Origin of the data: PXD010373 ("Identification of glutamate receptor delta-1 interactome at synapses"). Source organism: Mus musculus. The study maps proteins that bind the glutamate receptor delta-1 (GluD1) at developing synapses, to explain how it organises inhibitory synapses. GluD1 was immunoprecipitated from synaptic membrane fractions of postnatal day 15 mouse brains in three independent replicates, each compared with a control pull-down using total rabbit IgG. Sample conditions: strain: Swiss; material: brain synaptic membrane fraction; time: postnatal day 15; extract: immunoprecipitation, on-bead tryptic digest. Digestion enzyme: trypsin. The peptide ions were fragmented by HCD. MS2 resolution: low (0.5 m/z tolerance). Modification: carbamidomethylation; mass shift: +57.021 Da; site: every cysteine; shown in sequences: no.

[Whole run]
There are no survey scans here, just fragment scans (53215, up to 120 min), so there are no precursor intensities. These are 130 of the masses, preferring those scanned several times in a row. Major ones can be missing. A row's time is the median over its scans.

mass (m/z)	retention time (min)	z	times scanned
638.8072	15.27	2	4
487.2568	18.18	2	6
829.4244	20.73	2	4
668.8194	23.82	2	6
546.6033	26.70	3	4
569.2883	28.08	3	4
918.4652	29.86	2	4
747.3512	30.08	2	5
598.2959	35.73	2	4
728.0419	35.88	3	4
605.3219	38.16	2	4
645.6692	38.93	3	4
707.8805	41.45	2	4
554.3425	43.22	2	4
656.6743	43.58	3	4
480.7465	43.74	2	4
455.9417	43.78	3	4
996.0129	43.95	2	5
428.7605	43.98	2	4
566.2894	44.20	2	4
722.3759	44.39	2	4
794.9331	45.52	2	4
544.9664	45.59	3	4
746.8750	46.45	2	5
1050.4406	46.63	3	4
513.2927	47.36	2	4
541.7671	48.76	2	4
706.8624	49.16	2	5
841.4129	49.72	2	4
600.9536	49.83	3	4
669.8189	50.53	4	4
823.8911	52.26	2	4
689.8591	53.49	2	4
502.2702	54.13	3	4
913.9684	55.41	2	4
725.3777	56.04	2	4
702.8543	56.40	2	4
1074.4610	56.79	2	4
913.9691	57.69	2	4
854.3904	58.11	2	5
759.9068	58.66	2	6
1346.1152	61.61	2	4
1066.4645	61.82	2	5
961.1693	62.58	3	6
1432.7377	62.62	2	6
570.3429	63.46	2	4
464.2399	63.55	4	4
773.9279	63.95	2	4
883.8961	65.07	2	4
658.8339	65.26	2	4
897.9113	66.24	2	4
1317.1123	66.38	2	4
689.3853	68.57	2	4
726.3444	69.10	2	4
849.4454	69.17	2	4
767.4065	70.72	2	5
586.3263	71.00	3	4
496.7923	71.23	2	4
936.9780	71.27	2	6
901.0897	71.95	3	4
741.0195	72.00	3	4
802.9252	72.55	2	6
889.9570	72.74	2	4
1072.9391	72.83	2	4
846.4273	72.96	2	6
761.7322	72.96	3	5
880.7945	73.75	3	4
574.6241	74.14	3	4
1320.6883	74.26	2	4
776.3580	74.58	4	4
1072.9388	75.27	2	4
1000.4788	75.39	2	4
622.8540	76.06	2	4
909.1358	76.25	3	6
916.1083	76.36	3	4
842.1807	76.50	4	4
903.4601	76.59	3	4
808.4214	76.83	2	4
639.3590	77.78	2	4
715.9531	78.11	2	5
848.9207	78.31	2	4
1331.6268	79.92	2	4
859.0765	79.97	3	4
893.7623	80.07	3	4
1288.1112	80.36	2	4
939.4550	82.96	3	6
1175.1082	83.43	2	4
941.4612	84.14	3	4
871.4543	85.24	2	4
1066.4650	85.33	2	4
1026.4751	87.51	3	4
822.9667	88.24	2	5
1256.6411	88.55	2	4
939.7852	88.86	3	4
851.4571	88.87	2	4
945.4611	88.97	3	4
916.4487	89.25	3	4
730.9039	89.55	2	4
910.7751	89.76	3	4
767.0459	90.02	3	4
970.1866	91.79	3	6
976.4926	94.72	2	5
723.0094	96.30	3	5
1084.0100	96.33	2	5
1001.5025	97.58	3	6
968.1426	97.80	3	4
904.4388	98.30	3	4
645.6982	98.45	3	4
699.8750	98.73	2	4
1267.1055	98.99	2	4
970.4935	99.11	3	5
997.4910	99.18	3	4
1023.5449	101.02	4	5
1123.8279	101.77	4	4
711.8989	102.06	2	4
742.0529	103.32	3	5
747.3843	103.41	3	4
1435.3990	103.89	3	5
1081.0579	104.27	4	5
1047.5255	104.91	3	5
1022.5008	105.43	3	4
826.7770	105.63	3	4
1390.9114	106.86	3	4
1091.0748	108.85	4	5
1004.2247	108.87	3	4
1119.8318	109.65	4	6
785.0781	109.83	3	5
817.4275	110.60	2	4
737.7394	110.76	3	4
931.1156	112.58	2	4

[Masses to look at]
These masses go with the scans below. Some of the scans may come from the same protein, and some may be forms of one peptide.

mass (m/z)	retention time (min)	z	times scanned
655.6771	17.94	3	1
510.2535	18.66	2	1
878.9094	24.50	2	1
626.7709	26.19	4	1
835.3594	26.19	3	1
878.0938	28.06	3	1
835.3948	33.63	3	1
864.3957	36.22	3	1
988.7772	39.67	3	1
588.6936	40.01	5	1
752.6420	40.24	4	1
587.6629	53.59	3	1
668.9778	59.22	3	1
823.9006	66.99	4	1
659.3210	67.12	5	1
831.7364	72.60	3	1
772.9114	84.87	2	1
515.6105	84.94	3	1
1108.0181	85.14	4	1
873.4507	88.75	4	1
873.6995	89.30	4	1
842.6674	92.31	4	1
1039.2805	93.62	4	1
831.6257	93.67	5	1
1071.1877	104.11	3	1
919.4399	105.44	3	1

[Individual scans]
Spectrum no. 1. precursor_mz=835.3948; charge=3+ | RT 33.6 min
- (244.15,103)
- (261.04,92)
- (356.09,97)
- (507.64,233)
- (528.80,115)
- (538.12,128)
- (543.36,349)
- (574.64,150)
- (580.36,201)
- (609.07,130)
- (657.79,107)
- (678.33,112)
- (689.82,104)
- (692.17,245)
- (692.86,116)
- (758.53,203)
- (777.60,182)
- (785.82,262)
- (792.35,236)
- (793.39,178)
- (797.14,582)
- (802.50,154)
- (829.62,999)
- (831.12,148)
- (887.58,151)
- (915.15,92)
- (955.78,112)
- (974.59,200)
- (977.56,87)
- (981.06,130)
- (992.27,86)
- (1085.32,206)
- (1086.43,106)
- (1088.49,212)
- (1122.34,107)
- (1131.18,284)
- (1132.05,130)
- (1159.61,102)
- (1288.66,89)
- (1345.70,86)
Sequence: EEREAEAQAAMEANSEGSLTRPK
Conf.: 90%
Interpreted peaks:
ion	m/z
y2	244.15
y7	758.53
y8	887.58
y9	974.59
y10	1088.49
y11	1159.61
y11++	580.36
y12	1288.66
y19++	981.06
b10++	543.36
b11++	609.07
b12	1345.70
b21++	1131.18
parent-H2O+++	829.62

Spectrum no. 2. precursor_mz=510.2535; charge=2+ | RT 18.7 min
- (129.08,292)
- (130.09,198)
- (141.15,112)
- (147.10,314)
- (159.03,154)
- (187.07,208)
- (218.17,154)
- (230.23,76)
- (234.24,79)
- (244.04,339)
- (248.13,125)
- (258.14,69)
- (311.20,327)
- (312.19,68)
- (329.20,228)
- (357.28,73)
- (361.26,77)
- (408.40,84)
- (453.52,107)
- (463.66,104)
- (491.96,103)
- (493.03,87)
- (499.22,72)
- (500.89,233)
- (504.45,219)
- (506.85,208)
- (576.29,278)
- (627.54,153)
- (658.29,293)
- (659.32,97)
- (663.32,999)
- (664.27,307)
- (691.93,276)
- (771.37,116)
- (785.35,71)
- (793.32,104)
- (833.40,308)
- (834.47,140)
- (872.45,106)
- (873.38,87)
Sequence: ADGLSGTAEAK
Conf.: 99%
Interpreted peaks:
ion	m/z
y1	147.10
y2	218.17
y6	576.29
y7	663.32
y9	833.40
b2	187.07
b3	244.04
b4	357.28
y1-H2O	129.08
y9-H2O++	408.40
b9-NH3	785.35
a2	159.03
a4 or y3-H2O	329.20
y7 isotope	664.27
y9 isotope	834.47

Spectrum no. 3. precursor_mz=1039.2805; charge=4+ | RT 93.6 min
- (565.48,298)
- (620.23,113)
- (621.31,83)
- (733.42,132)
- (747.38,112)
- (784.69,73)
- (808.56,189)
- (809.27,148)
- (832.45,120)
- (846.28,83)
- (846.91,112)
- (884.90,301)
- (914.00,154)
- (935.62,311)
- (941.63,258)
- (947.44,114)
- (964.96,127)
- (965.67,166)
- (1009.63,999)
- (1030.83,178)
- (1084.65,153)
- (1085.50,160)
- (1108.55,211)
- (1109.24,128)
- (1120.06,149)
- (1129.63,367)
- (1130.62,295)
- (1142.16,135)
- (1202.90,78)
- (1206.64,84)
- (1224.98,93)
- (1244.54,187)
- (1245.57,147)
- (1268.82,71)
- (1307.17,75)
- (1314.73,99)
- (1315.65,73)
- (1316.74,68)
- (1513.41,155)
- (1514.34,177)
Sequence: ATHDLHLWALTLTYHVASAHLAIDSTADPEAVLAEASSR
Conf.: 90%
Interpreted peaks:
ion	m/z
y6	620.23
y7	733.42
y8	832.45
y11	1129.63
y11++	565.48
y12	1244.54
y34+++	1206.64
b20++	1120.06
b20+++	747.38
b22+++	808.56
b23++	1268.82
b23+++	846.28
b24+++	884.90
b26+++	947.44
b28++	1513.41
b28+++	1009.63
b30+++	1084.65
b31+++	1108.55
y11 isotope	1130.62
y12 isotope	1245.57

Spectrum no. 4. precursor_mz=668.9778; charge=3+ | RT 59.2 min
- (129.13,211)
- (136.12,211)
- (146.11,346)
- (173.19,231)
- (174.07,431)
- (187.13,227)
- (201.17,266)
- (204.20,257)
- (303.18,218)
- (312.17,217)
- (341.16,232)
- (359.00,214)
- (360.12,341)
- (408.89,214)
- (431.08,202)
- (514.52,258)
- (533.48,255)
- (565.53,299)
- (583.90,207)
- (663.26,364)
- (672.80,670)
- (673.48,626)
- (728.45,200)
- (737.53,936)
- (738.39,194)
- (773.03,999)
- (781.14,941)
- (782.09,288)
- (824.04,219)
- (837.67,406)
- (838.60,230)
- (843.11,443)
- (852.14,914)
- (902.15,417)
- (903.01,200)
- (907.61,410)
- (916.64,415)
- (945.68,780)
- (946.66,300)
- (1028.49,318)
Sequence: [+42.0106]-MEGTAESQTPDLRDVEGK
Conf.: 99%
Interpreted peaks:
ion	m/z
y2	204.20
y7++	408.89
y9	1028.49
y10++	565.53
y12++	672.80
y13++	737.53
y14++	773.03
y16++	852.14
y17++	916.64
b1	174.07
b2	303.18
b3	360.12
y1-H2O	129.13
y2-NH3	187.13
y13-H2O++	728.45
a1	146.11
parent-H2O+++	663.26

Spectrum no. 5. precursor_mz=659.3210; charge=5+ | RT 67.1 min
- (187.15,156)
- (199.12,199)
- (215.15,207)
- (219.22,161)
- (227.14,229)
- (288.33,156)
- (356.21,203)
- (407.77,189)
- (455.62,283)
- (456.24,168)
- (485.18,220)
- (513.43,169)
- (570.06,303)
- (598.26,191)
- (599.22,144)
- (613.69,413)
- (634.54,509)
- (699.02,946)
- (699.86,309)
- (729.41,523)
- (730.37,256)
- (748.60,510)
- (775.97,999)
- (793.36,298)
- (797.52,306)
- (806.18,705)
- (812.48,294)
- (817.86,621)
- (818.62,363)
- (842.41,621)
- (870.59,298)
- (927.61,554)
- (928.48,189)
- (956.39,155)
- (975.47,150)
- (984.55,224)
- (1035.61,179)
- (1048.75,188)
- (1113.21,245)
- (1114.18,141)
Sequence: LTQKEEIPEEELNEDVEEIDHAERELR
Conf.: 99%
Interpreted peaks:
ion	m/z
y2	288.33
y8++	513.43
y9++	570.06
y10++	634.54
y11++	699.02
y12++	748.60
y13++	806.18
y14++	870.59
y15++	927.61
y17++	1048.75
y18++	1113.21
y20+++	817.86
b2	215.15
b6	729.41
a2	187.15
b6 isotope	730.37

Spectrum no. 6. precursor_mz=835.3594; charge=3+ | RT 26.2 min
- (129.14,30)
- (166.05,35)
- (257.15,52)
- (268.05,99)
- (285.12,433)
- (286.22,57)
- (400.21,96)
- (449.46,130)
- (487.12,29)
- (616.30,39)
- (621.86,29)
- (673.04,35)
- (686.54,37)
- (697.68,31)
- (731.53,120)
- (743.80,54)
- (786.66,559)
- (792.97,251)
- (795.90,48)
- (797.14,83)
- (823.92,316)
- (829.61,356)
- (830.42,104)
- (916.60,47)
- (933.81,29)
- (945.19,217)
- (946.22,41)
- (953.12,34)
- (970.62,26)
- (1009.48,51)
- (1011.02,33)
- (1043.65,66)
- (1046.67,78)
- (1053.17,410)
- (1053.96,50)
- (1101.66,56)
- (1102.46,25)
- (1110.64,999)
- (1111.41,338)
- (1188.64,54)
Sequence: FHDSEGDDTEETEDYRQFRK
Conf.: 90%
Interpreted peaks:
ion	m/z
y6++	449.46
y9++	621.86
y10++	686.54
y14++	916.60
y15++	945.19
y16++	1009.48
y17++	1053.17
y18++	1110.64
b2	285.12
b3	400.21
b4	487.12
b5	616.30
y1-H2O	129.14
b2-NH3	268.05
a2	257.15
y19+++ or b19+++	786.66
parent-H2O+++	829.61

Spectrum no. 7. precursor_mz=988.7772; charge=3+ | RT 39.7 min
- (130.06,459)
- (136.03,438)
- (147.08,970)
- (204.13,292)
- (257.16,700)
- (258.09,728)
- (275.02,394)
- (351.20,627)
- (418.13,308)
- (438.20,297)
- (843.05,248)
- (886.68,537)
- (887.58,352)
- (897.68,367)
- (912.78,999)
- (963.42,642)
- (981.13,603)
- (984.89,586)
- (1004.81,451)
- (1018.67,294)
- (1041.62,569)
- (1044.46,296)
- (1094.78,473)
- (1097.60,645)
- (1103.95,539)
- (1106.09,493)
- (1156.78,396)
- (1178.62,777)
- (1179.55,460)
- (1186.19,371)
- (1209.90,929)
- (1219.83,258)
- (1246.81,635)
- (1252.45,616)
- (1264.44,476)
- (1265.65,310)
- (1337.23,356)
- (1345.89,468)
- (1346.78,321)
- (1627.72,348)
Sequence: TSQTGPSAQQQRPYGYEQGQYGNYQQ
Conf.: 60%
Interpreted peaks:
ion	m/z
y1	147.08
y2	275.02
y3	438.20
b4	418.13
b18++	1004.81
b21++	1178.62
b23++	1264.44
b24++	1345.89
y2-H2O	257.16
imm(Y)	136.03

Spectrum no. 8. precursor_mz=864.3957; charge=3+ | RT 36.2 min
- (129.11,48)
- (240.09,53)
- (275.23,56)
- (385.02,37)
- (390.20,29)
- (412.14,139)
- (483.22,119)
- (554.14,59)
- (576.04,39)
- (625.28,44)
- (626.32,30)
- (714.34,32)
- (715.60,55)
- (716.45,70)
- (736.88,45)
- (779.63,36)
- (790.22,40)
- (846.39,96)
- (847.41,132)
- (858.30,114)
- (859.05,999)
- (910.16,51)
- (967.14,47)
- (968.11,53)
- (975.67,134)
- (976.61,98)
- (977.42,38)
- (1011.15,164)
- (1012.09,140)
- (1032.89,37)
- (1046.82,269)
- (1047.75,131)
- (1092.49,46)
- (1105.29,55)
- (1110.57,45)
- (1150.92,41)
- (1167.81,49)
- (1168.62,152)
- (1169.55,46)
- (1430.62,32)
Sequence: QQDGAAAMEMQPLKSAEGGDADDKK
Conf.: 99%
Interpreted peaks:
ion	m/z
y2	275.23
y3	390.20
y11	1092.49
y14	1430.62
y17++	910.16
y18++	975.67
y19++	1011.15
y20++	1046.82
y22++	1110.57
b2-NH3	240.09
b4-NH3	412.14
b5-NH3	483.22
b6-NH3	554.14
b7-NH3	625.28
parent-H2O+++	858.30

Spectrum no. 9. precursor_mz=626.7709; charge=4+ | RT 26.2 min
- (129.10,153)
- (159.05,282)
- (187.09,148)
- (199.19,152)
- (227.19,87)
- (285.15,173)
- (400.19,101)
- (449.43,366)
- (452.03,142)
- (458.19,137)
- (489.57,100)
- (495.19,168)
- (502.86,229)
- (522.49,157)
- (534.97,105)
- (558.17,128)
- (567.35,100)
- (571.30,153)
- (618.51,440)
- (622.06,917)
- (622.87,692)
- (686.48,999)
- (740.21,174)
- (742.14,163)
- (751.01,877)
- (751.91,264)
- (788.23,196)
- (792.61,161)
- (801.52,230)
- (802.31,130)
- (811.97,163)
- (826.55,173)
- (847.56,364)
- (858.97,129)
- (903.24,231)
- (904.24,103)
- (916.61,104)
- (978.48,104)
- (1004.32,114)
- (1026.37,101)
Same neutral mass as scan 6, at another charge and at about the same time. The peaks in common include scan 6's b3, y6++, y10++ and y14++.
Sequence: FHDSEGDDTEETEDYRQFRK
Conf.: 99%
Interpreted peaks:
ion	m/z
y6++	449.43
y8++	571.30
y10++	686.48
y10+++	458.19
y11++	751.01
y12++	801.52
y13++	858.97
y14++	916.61
b3	400.19
b7	788.23
b8	903.24
b9	1004.32
b9++	502.86
b10++	567.35
y1-H2O	129.10
b10-H2O++	558.17
b2 or y2-H2O	285.15
b8++ or y10-H2O+++	452.03
b8 isotope	904.24

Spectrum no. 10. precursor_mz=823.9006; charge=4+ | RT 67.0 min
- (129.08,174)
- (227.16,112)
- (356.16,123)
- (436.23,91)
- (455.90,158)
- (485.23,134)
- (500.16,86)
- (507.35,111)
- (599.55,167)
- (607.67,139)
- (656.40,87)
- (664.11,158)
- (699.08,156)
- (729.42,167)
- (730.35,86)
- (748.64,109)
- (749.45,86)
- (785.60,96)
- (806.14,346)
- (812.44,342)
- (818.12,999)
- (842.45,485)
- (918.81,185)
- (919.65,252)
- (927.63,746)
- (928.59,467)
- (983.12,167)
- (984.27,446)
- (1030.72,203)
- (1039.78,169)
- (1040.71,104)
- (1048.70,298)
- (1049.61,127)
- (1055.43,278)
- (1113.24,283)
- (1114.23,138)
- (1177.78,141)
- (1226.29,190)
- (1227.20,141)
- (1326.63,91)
The same neutral mass as scan 5, at another charge and at about the same time. Recurring here: scan 5's b6, y11++, y12++, y13++, y15++, y17++, y18++ and y20+++.
Sequence: LTQKEEIPEEELNEDVEEIDHAERELR
Conf.: 90%
Interpreted peaks:
ion	m/z
y7++	455.90
y11++	699.08
y12++	748.64
y13++	806.14
y15++	927.63
y16+++	656.40
y17++	1048.70
y18++	1113.24
y19++	1177.78
y19+++	785.60
y20++	1226.29
y20+++	818.12
b6	729.42
b7	842.45
b10++	599.55
b11	1326.63
b11++	664.11
y16++ or y24+++	984.27
b6 isotope	730.35

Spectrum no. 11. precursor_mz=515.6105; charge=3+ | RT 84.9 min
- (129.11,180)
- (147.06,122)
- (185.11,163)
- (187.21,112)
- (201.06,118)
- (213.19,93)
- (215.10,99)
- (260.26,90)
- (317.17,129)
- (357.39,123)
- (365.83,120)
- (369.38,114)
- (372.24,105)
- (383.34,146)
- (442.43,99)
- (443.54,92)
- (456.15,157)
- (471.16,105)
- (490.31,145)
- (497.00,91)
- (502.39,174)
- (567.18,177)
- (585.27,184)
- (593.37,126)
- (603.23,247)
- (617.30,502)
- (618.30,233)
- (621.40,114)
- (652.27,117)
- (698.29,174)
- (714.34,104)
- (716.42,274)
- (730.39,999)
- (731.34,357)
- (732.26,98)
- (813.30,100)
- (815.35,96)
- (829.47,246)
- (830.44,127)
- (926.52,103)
Sequence: SGSLEELVLDNAGLK
Conf.: 99%
Interpreted peaks:
ion	m/z
y1	147.06
y2	260.26
y3	317.17
y5	502.39
y6	617.30
y7	730.39
y7++	365.83
y8	829.47
b6	603.23
b7	716.42
b8	815.35
y1-H2O	129.11
b5-H2O	456.15
b6-H2O	585.27
b7-H2O	698.29
y6 isotope	618.30
y7 isotope	731.34
y8 isotope	830.44

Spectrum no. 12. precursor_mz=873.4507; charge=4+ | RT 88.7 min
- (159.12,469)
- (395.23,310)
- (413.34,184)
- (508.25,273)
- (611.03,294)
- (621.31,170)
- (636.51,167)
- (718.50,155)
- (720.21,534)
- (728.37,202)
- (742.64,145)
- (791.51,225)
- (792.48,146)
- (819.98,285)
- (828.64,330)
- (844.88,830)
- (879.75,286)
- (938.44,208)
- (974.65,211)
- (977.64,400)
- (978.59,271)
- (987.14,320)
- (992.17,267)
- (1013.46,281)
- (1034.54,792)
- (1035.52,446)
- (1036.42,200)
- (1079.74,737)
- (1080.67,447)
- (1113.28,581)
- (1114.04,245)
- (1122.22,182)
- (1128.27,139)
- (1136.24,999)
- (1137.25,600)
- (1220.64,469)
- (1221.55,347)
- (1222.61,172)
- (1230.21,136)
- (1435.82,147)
Sequence: ERVEDVPIPVHYPPESQQGLWGGEGLILGYR
Conf.: 99%
Interpreted peaks:
ion	m/z
y3	395.23
y4	508.25
y5	621.31
y7	791.51
y9	977.64
y10	1034.54
y11	1220.64
y11++	611.03
b6	728.37
b7++	413.34
b8	938.44
b11++	636.51
b15++	879.75
b17++	987.14
b19++	1079.74
b19+++	720.21
b20++	1136.24
b26++	1435.82
imm(W)	159.12
y7 isotope	792.48
y9 isotope	978.59
y11 isotope	1221.55

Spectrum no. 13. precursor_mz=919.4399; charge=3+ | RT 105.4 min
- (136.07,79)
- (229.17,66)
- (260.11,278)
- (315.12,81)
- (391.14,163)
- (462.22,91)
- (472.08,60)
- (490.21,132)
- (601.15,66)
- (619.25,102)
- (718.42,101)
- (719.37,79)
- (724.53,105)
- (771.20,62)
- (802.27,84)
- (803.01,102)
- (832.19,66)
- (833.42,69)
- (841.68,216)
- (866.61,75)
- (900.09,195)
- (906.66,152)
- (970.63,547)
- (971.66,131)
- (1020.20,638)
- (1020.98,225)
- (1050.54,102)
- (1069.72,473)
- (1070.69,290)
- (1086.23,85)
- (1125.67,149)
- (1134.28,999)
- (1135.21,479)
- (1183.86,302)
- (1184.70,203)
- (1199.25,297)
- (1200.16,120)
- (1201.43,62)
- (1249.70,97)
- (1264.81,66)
Sequence: SGDMVEVVEEGAEGLWYVRDLTSSK
Conf.: 90%
Interpreted peaks:
ion	m/z
y15++	841.68
y17++	970.63
y18++	1020.20
y19++	1069.72
y20++	1134.28
y21++	1183.86
b3	260.11
b4	391.14
b5	490.21
b6	619.25
b7	718.42
y9-H2O	1050.54
b5-H2O	472.08
b6-H2O	601.15
a5	462.22
imm(Y)	136.07

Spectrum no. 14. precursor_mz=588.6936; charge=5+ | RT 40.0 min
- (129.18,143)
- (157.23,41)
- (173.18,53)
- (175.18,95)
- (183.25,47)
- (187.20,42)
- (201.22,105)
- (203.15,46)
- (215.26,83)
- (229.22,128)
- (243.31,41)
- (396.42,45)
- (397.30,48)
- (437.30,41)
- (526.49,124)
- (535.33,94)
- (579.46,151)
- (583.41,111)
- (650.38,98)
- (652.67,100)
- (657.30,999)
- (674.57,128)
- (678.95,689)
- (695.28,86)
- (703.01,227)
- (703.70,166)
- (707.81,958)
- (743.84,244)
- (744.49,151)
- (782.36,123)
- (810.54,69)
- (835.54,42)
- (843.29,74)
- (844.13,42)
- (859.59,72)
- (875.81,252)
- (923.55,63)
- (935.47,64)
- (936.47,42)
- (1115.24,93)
Sequence: IDSPGLKPASQQVYRKEPYSEEMMR
Conf.: 99%
Interpreted peaks:
ion	m/z
y1	175.18
y3	437.30
y5	695.28
y6	782.36
y10++	650.38
y13++	859.59
y14++	923.55
y18++	1115.24
y21+++	843.29
y22+++	875.81
b2	229.22
b6	583.41
y1-H2O	157.23
a2	201.22
b13-H2O++ or y15-H2O+++	652.67

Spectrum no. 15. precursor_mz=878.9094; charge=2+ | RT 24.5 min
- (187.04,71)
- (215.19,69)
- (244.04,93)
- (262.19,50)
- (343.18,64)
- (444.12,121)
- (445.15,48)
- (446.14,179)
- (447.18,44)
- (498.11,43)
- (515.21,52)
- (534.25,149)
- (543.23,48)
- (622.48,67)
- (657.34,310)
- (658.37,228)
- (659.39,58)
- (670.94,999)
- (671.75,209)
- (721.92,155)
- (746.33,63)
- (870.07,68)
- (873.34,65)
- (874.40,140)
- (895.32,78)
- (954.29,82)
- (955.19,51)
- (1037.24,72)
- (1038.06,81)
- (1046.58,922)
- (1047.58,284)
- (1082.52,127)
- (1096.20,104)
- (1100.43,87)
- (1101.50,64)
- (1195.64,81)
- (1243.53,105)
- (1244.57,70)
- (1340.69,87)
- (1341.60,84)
Sequence: TLSDPPGGASQGQDPSSR
Conf.: 90%
Interpreted peaks:
ion	m/z
y2	262.19
y4	446.14
y7	746.33
y8	874.40
y13	1243.53
y13++	622.48
y14	1340.69
y14++	670.94
b2	215.19
y2-H2O	244.04
y5-H2O	543.23
a2	187.04
parent-H2O++	870.07
y4 isotope	447.18
y13 isotope	1244.57
y14 isotope	1341.60

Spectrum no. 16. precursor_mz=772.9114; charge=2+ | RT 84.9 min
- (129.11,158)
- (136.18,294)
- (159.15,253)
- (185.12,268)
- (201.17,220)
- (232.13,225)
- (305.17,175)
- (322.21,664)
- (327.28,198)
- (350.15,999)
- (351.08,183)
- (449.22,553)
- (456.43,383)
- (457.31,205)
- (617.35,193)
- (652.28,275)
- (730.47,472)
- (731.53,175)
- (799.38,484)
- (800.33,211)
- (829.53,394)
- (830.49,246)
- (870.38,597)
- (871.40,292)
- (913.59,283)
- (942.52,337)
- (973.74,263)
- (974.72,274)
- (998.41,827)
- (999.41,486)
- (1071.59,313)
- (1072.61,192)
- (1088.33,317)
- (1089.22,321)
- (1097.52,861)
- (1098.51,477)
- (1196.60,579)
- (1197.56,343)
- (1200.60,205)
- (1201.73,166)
Same neutral mass as scan 11, in a different charge state and at about the same time. The peaks in common include that scan's y6, y7 and y8.
Sequence: SGSLEELVLDNAGLK
Conf.: 90%
Interpreted peaks:
ion	m/z
y6	617.35
y7	730.47
y8	829.53
y9	942.52
y10	1071.59
y11	1200.60
b3	232.13
y1-H2O	129.11
b4-H2O	327.28
y7 isotope	731.53
y8 isotope	830.49
y10 isotope	1072.61
y11 isotope	1201.73

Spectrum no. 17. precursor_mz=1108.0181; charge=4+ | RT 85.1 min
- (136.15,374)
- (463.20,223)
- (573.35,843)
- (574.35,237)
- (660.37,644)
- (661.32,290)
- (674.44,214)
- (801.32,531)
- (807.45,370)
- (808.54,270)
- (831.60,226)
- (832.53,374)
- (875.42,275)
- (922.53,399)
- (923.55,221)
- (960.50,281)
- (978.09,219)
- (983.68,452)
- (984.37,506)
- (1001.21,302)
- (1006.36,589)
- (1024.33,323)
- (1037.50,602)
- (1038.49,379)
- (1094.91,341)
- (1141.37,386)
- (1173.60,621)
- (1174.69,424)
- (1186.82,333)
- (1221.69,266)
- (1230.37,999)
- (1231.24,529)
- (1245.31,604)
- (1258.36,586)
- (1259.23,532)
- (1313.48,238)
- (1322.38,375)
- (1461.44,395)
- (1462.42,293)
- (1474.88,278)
Sequence: unassigned

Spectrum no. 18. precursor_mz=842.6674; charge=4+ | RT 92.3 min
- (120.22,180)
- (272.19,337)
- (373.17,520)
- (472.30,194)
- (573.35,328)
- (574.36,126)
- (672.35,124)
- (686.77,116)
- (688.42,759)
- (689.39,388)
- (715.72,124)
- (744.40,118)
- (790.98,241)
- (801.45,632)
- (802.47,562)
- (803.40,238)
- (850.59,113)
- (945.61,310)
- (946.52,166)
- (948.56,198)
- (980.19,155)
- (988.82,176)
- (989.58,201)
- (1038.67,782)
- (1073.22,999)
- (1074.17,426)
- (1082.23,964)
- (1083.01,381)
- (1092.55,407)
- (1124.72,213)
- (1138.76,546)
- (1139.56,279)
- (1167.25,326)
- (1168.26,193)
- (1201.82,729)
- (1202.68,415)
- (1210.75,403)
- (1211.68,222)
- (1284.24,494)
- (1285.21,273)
Sequence: RGSWDSLPDTSSTDRLDSVSIGSFLDTVTPR
Conf.: 99%
Interpreted peaks:
ion	m/z
y2	272.19
y3	373.17
y4	472.30
y5	573.35
y6	688.42
y7	801.45
y8	948.56
y10	1092.55
y18++	989.58
b17++	945.61
b18++	988.82
b19++	1038.67
b20++	1082.23
b21++	1138.76
b22++	1167.25
b23++	1210.75
b6-NH3	672.35
b14-H2O++	744.40
b18-H2O++	980.19
b20-H2O++	1073.22
b23-H2O++	1201.82
imm(F)	120.22
y5 isotope	574.36

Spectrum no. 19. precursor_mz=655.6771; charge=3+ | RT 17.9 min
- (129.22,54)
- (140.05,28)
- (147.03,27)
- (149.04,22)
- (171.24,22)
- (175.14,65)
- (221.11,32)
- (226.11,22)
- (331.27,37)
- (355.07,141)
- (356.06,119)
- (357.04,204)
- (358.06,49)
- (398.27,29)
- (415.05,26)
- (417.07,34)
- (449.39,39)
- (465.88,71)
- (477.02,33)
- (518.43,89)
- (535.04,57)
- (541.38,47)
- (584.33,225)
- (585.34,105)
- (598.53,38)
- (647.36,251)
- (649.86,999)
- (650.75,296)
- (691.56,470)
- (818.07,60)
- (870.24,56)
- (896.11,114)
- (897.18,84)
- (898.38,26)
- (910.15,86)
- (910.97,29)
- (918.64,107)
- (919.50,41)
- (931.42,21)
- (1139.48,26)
Sequence: LARQDPHLHPENPERR
Conf.: 99%
Interpreted peaks:
ion	m/z
y1	175.14
y2	331.27
y7++	449.39
y11++	691.56
b3++	171.24
b5	584.33
b8	931.42
b9+++	357.04
b15++	896.11
parent-H2O+++	649.86
b5 isotope	585.34

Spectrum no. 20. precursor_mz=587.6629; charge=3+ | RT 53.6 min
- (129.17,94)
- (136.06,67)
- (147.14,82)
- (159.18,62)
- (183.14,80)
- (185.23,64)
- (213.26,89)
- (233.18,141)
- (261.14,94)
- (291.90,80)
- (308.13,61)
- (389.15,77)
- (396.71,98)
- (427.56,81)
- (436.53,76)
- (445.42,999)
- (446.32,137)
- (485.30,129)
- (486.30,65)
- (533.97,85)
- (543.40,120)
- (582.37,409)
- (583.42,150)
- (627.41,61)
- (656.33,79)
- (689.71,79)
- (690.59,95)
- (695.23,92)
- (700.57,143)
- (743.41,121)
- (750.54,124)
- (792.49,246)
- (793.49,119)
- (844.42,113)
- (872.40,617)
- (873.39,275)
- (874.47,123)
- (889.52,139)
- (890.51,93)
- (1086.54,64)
Sequence: TMRPGLSEPPLPPLQK
Conf.: 99%
Interpreted peaks:
ion	m/z
y1	147.14
y4	485.30
y5	582.37
y5++	291.90
y7	792.49
y7++	396.71
y8	889.52
y8++	445.42
b2	233.18
b3	389.15
b5	543.40
b6	656.33
b7	743.41
b8	872.40
b10++	533.97
y5 isotope	583.42
y7 isotope	793.49
b8 isotope	873.39
y8 isotope	890.51

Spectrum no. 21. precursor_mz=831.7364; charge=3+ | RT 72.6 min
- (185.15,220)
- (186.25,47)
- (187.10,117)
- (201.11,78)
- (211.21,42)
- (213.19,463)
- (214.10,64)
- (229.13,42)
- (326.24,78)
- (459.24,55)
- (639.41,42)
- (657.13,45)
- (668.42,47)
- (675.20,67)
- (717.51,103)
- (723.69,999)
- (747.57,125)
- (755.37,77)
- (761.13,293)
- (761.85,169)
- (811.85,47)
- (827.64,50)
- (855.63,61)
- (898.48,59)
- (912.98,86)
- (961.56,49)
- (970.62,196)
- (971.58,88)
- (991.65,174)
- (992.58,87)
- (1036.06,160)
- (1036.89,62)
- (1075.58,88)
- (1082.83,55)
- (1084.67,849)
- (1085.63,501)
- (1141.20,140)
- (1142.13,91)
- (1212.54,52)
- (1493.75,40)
Sequence: LVLPMDDSEPALNSLDDTRHSPA
Conf.: 99%
Interpreted peaks:
ion	m/z
y2	187.10
y6	668.42
y8	898.48
y11	1212.54
y14	1493.75
y14++	747.57
y15++	811.85
y16++	855.63
y17++	912.98
y18++	970.62
y19++	1036.06
y20++	1084.67
y20+++	723.69
y21++	1141.20
y21+++	761.13
b2	213.19
b3	326.24
y18-H2O++	961.56
y20-H2O++	1075.58
y20-H2O+++	717.51
a2	185.15

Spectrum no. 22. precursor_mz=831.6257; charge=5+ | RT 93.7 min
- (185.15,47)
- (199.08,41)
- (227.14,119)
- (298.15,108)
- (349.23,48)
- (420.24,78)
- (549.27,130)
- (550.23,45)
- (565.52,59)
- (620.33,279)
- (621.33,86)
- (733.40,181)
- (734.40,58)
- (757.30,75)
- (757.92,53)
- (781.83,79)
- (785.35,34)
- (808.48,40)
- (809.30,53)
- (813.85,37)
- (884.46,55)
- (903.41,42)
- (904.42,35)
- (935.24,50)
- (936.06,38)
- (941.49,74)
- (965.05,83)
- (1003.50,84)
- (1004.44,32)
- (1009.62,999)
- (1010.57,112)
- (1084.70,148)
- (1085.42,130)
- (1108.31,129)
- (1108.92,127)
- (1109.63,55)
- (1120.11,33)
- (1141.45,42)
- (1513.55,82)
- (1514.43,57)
The same neutral mass as scan 3, in a different charge state and at about the same time. The peaks in common include scan 3's b20++, b28++, b28+++, b30+++, b31+++, y6, y7 and y11++.
Sequence: ATHDLHLWALTLTYHVASAHLAIDSTADPEAVLAEASSR
Conf.: 90%
Interpreted peaks:
ion	m/z
y3	349.23
y4	420.24
y5	549.27
y6	620.33
y7	733.40
y9	903.41
y11++	565.52
b20++	1120.11
b28++	1513.55
b28+++	1009.62
b30+++	1084.70
b31+++	1108.31
b27-H2O+++	965.05
b28-H2O+++	1003.50
y5 isotope	550.23
y6 isotope	621.33
y7 isotope	734.40

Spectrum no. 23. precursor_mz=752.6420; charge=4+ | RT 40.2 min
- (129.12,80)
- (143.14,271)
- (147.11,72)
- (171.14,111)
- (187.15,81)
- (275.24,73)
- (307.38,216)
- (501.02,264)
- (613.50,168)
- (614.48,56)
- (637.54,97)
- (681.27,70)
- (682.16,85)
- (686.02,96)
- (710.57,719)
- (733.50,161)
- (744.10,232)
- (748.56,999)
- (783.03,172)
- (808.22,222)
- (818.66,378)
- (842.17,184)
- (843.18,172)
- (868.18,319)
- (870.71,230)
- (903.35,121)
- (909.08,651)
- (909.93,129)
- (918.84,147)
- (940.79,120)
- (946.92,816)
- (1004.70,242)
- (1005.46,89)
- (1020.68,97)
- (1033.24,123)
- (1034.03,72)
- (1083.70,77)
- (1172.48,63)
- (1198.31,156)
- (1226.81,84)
Sequence: GIIDSTHTEQRQVVAVTGDGTNDGPALKK
Conf.: 99%
Interpreted peaks:
ion	m/z
y1	147.11
y2	275.24
y6	613.50
y6++	307.38
y10++	501.02
y12	1172.48
y13++	637.54
y25+++	870.71
y26+++	909.08
b2	171.14
b13++	733.50
b14++	783.03
b15++	818.66
b16++	868.18
b17++	918.84
b19++	1004.70
b20++	1033.24
b23++	1198.31
b24++	1226.81
y1-H2O	129.12
a2	143.14
b18++ or y27+++	946.92
parent-H2O++++	748.56
y6 isotope	614.48

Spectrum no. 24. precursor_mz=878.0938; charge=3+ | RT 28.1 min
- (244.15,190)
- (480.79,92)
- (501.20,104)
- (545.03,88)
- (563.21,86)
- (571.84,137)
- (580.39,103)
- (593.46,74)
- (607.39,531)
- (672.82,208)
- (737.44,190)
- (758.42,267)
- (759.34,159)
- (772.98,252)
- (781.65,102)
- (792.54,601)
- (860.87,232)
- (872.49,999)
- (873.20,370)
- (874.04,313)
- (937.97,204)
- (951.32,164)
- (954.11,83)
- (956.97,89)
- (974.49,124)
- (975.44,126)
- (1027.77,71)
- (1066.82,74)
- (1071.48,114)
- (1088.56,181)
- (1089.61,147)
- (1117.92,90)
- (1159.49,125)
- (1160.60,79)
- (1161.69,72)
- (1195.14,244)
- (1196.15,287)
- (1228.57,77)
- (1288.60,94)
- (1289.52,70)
Relative to scan 1, this peptide measures about 128.10 Da heavier. Shared peaks include that scan's y2, y7, y9, y10, y11, y11++ and y12. Moved by the same mass, divided by the ion's charge: scan 1's b10++ to 607.39 (b11++ here), b11++ to 672.82 (b12++ here), b21++ to 1195.14 (b22++ here).
Sequence: KEEREAEAQAAMEANSEGSLTRPK
Conf.: 99%
Interpreted peaks:
ion	m/z
y2	244.15
y4	501.20
y7	758.42
y9	974.49
y10	1088.56
y10++	545.03
y11	1159.49
y11++	580.39
y12	1288.60
y15++	781.65
y22+++	792.54
b9	1071.48
b10++	571.84
b11++	607.39
b12++	672.82
b13++	737.44
b14++	772.98
b16++	873.20
b17++	937.97
b20++	1066.82
b22++	1195.14
y7 isotope	759.34
y10 isotope	1089.61
y11 isotope	1160.60
y12 isotope	1289.52

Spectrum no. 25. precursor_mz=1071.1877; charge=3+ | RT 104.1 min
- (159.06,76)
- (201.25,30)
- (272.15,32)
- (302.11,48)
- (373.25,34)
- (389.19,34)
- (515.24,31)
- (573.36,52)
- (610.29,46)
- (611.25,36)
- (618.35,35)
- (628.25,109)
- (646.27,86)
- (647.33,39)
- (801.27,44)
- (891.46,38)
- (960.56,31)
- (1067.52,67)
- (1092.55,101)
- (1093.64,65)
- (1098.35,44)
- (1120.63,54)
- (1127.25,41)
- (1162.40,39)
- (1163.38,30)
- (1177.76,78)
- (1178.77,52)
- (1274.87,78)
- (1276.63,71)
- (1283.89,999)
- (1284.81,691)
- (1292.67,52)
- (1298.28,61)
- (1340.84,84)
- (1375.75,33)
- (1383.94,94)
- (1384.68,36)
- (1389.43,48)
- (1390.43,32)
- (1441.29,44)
Compared with scan 18, the neutral mass is about 156.10 Da lighter. Shared peaks include scan 18's y2, y3, y5 and y10. Shifted by that mass, divided by the ion's charge: scan 18's b19++ to 960.56 (b18++ here).
Sequence: GSWDSLPDTSSTDRLDSVSIGSFLDTVTPR
Conf.: 90%
Interpreted peaks:
ion	m/z
y2	272.15
y3	373.25
y5	573.36
y10	1092.55
y12	1292.67
y21++	1127.25
y22++	1177.76
y24++	1283.89
y26++	1383.94
y27++	1441.29
b6	646.27
b18++	960.56
b5-H2O	515.24
b6-H2O	628.25
imm(W)	159.06
b6 isotope	647.33
y10 isotope	1093.64

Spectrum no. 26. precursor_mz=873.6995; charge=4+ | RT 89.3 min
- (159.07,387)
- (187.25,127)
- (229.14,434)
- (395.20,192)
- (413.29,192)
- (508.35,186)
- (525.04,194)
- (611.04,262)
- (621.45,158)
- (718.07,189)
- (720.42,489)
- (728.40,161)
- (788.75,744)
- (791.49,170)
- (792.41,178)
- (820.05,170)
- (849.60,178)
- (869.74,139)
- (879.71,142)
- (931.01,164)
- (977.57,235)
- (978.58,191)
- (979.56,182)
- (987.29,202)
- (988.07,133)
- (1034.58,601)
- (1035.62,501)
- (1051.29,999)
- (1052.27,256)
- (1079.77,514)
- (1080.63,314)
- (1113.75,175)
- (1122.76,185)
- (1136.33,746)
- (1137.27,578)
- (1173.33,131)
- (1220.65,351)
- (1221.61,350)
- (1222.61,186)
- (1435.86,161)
Sequence: ERVEDVPIPVHYPPESQQGLWGGEGLILGYR picked at isotope +1
Conf.: 90%
Interpreted peaks:
ion	m/z
y3	395.20
y4	508.35
y5	621.45
y7	791.49
y9	977.57
y10	1034.58
y11	1220.65
y11++	611.04
b6	728.40
b7++	413.29
b12++	718.07
b15++	879.71
b17++	987.29
b18++	1051.29
b19++	1079.77
b19+++	720.42
b20++	1136.33
b26++	1435.86
imm(W)	159.07

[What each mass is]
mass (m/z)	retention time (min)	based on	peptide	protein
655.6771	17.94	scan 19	LARQDPHLHPENPERR	Mrpl28
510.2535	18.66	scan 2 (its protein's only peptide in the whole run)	ADGLSGTAEAK	Agap1 (rests on one peptide)
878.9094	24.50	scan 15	TLSDPPGGASQGQDPSSR	Carmil3
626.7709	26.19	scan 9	FHDSEGDDTEETEDYRQFRK	Bclaf1
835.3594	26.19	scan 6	FHDSEGDDTEETEDYRQFRK	Bclaf1
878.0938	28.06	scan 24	KEEREAEAQAAMEANSEGSLTRPK	Cplx1
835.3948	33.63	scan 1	EEREAEAQAAMEANSEGSLTRPK	Cplx1
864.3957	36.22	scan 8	QQDGAAAMEMQPLKSAEGGDADDKK	Atp2b2
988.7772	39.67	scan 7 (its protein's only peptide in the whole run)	TSQTGPSAQQQRPYGYEQGQYGNYQQ (uncertain)	Ss18l1, if the peptide is right (rests on one peptide)
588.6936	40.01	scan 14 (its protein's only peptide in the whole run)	IDSPGLKPASQQVYRKEPYSEEMMR	Tjp1 (rests on one peptide)
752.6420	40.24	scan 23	GIIDSTHTEQRQVVAVTGDGTNDGPALKK	Atp2b2
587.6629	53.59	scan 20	TMRPGLSEPPLPPLQK	Carmil3
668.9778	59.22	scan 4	[+42.0106]-MEGTAESQTPDLRDVEGK	Lurap1
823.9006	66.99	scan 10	LTQKEEIPEEELNEDVEEIDHAERELR	Atp2b2
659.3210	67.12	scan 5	LTQKEEIPEEELNEDVEEIDHAERELR	Atp2b2
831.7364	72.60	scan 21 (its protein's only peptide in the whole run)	LVLPMDDSEPALNSLDDTRHSPA	Slc9a6 (rests on one peptide)
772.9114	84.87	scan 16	SGSLEELVLDNAGLK	Carmil3
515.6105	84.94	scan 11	SGSLEELVLDNAGLK	Carmil3
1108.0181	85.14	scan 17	not assigned	-
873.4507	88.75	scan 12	ERVEDVPIPVHYPPESQQGLWGGEGLILGYR	Mrpl28
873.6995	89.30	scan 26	ERVEDVPIPVHYPPESQQGLWGGEGLILGYR picked at isotope +1	Mrpl28
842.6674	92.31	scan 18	RGSWDSLPDTSSTDRLDSVSIGSFLDTVTPR	Lurap1
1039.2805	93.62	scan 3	ATHDLHLWALTLTYHVASAHLAIDSTADPEAVLAEASSR	Slc30a3
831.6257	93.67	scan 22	ATHDLHLWALTLTYHVASAHLAIDSTADPEAVLAEASSR	Slc30a3
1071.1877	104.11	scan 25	GSWDSLPDTSSTDRLDSVSIGSFLDTVTPR	Lurap1
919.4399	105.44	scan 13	SGDMVEVVEEGAEGLWYVRDLTSSK	Mcf2l

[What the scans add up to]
- Scans 1 and 24: 2 peptides of Complexin-1 (Cplx1, P63040). These scans cover residues 75-98 of its 134 residues.
- Scans 4, 18 and 25: 3 peptides of Leucine rich adaptor protein 1 (Lurap1, Q9D6I9). These scans cover residues 1-18 and 124-154 of its 239 residues.
- Scans 5, 8, 10 and 23: 3 peptides of Plasma membrane calcium-transporting ATPase 2 (Atp2b2, Q9R0K7). These scans cover residues 305-329, 757-785 and 1053-1079 of its 1198 residues.
- Scans 11, 15, 16 and 20: 3 peptides of Capping protein, Arp2/3 and myosin-I linker protein 3 (Carmil3, Q3UFQ8). These scans cover residues 242-256, 865-882 and 1033-1048 of its 1375 residues.
- Scans 12, 19 and 26: 2 peptides of Large ribosomal subunit protein bL28m (Mrpl28, Q9D1B9). These scans cover residues 60-90 and 169-184 of its 257 residues.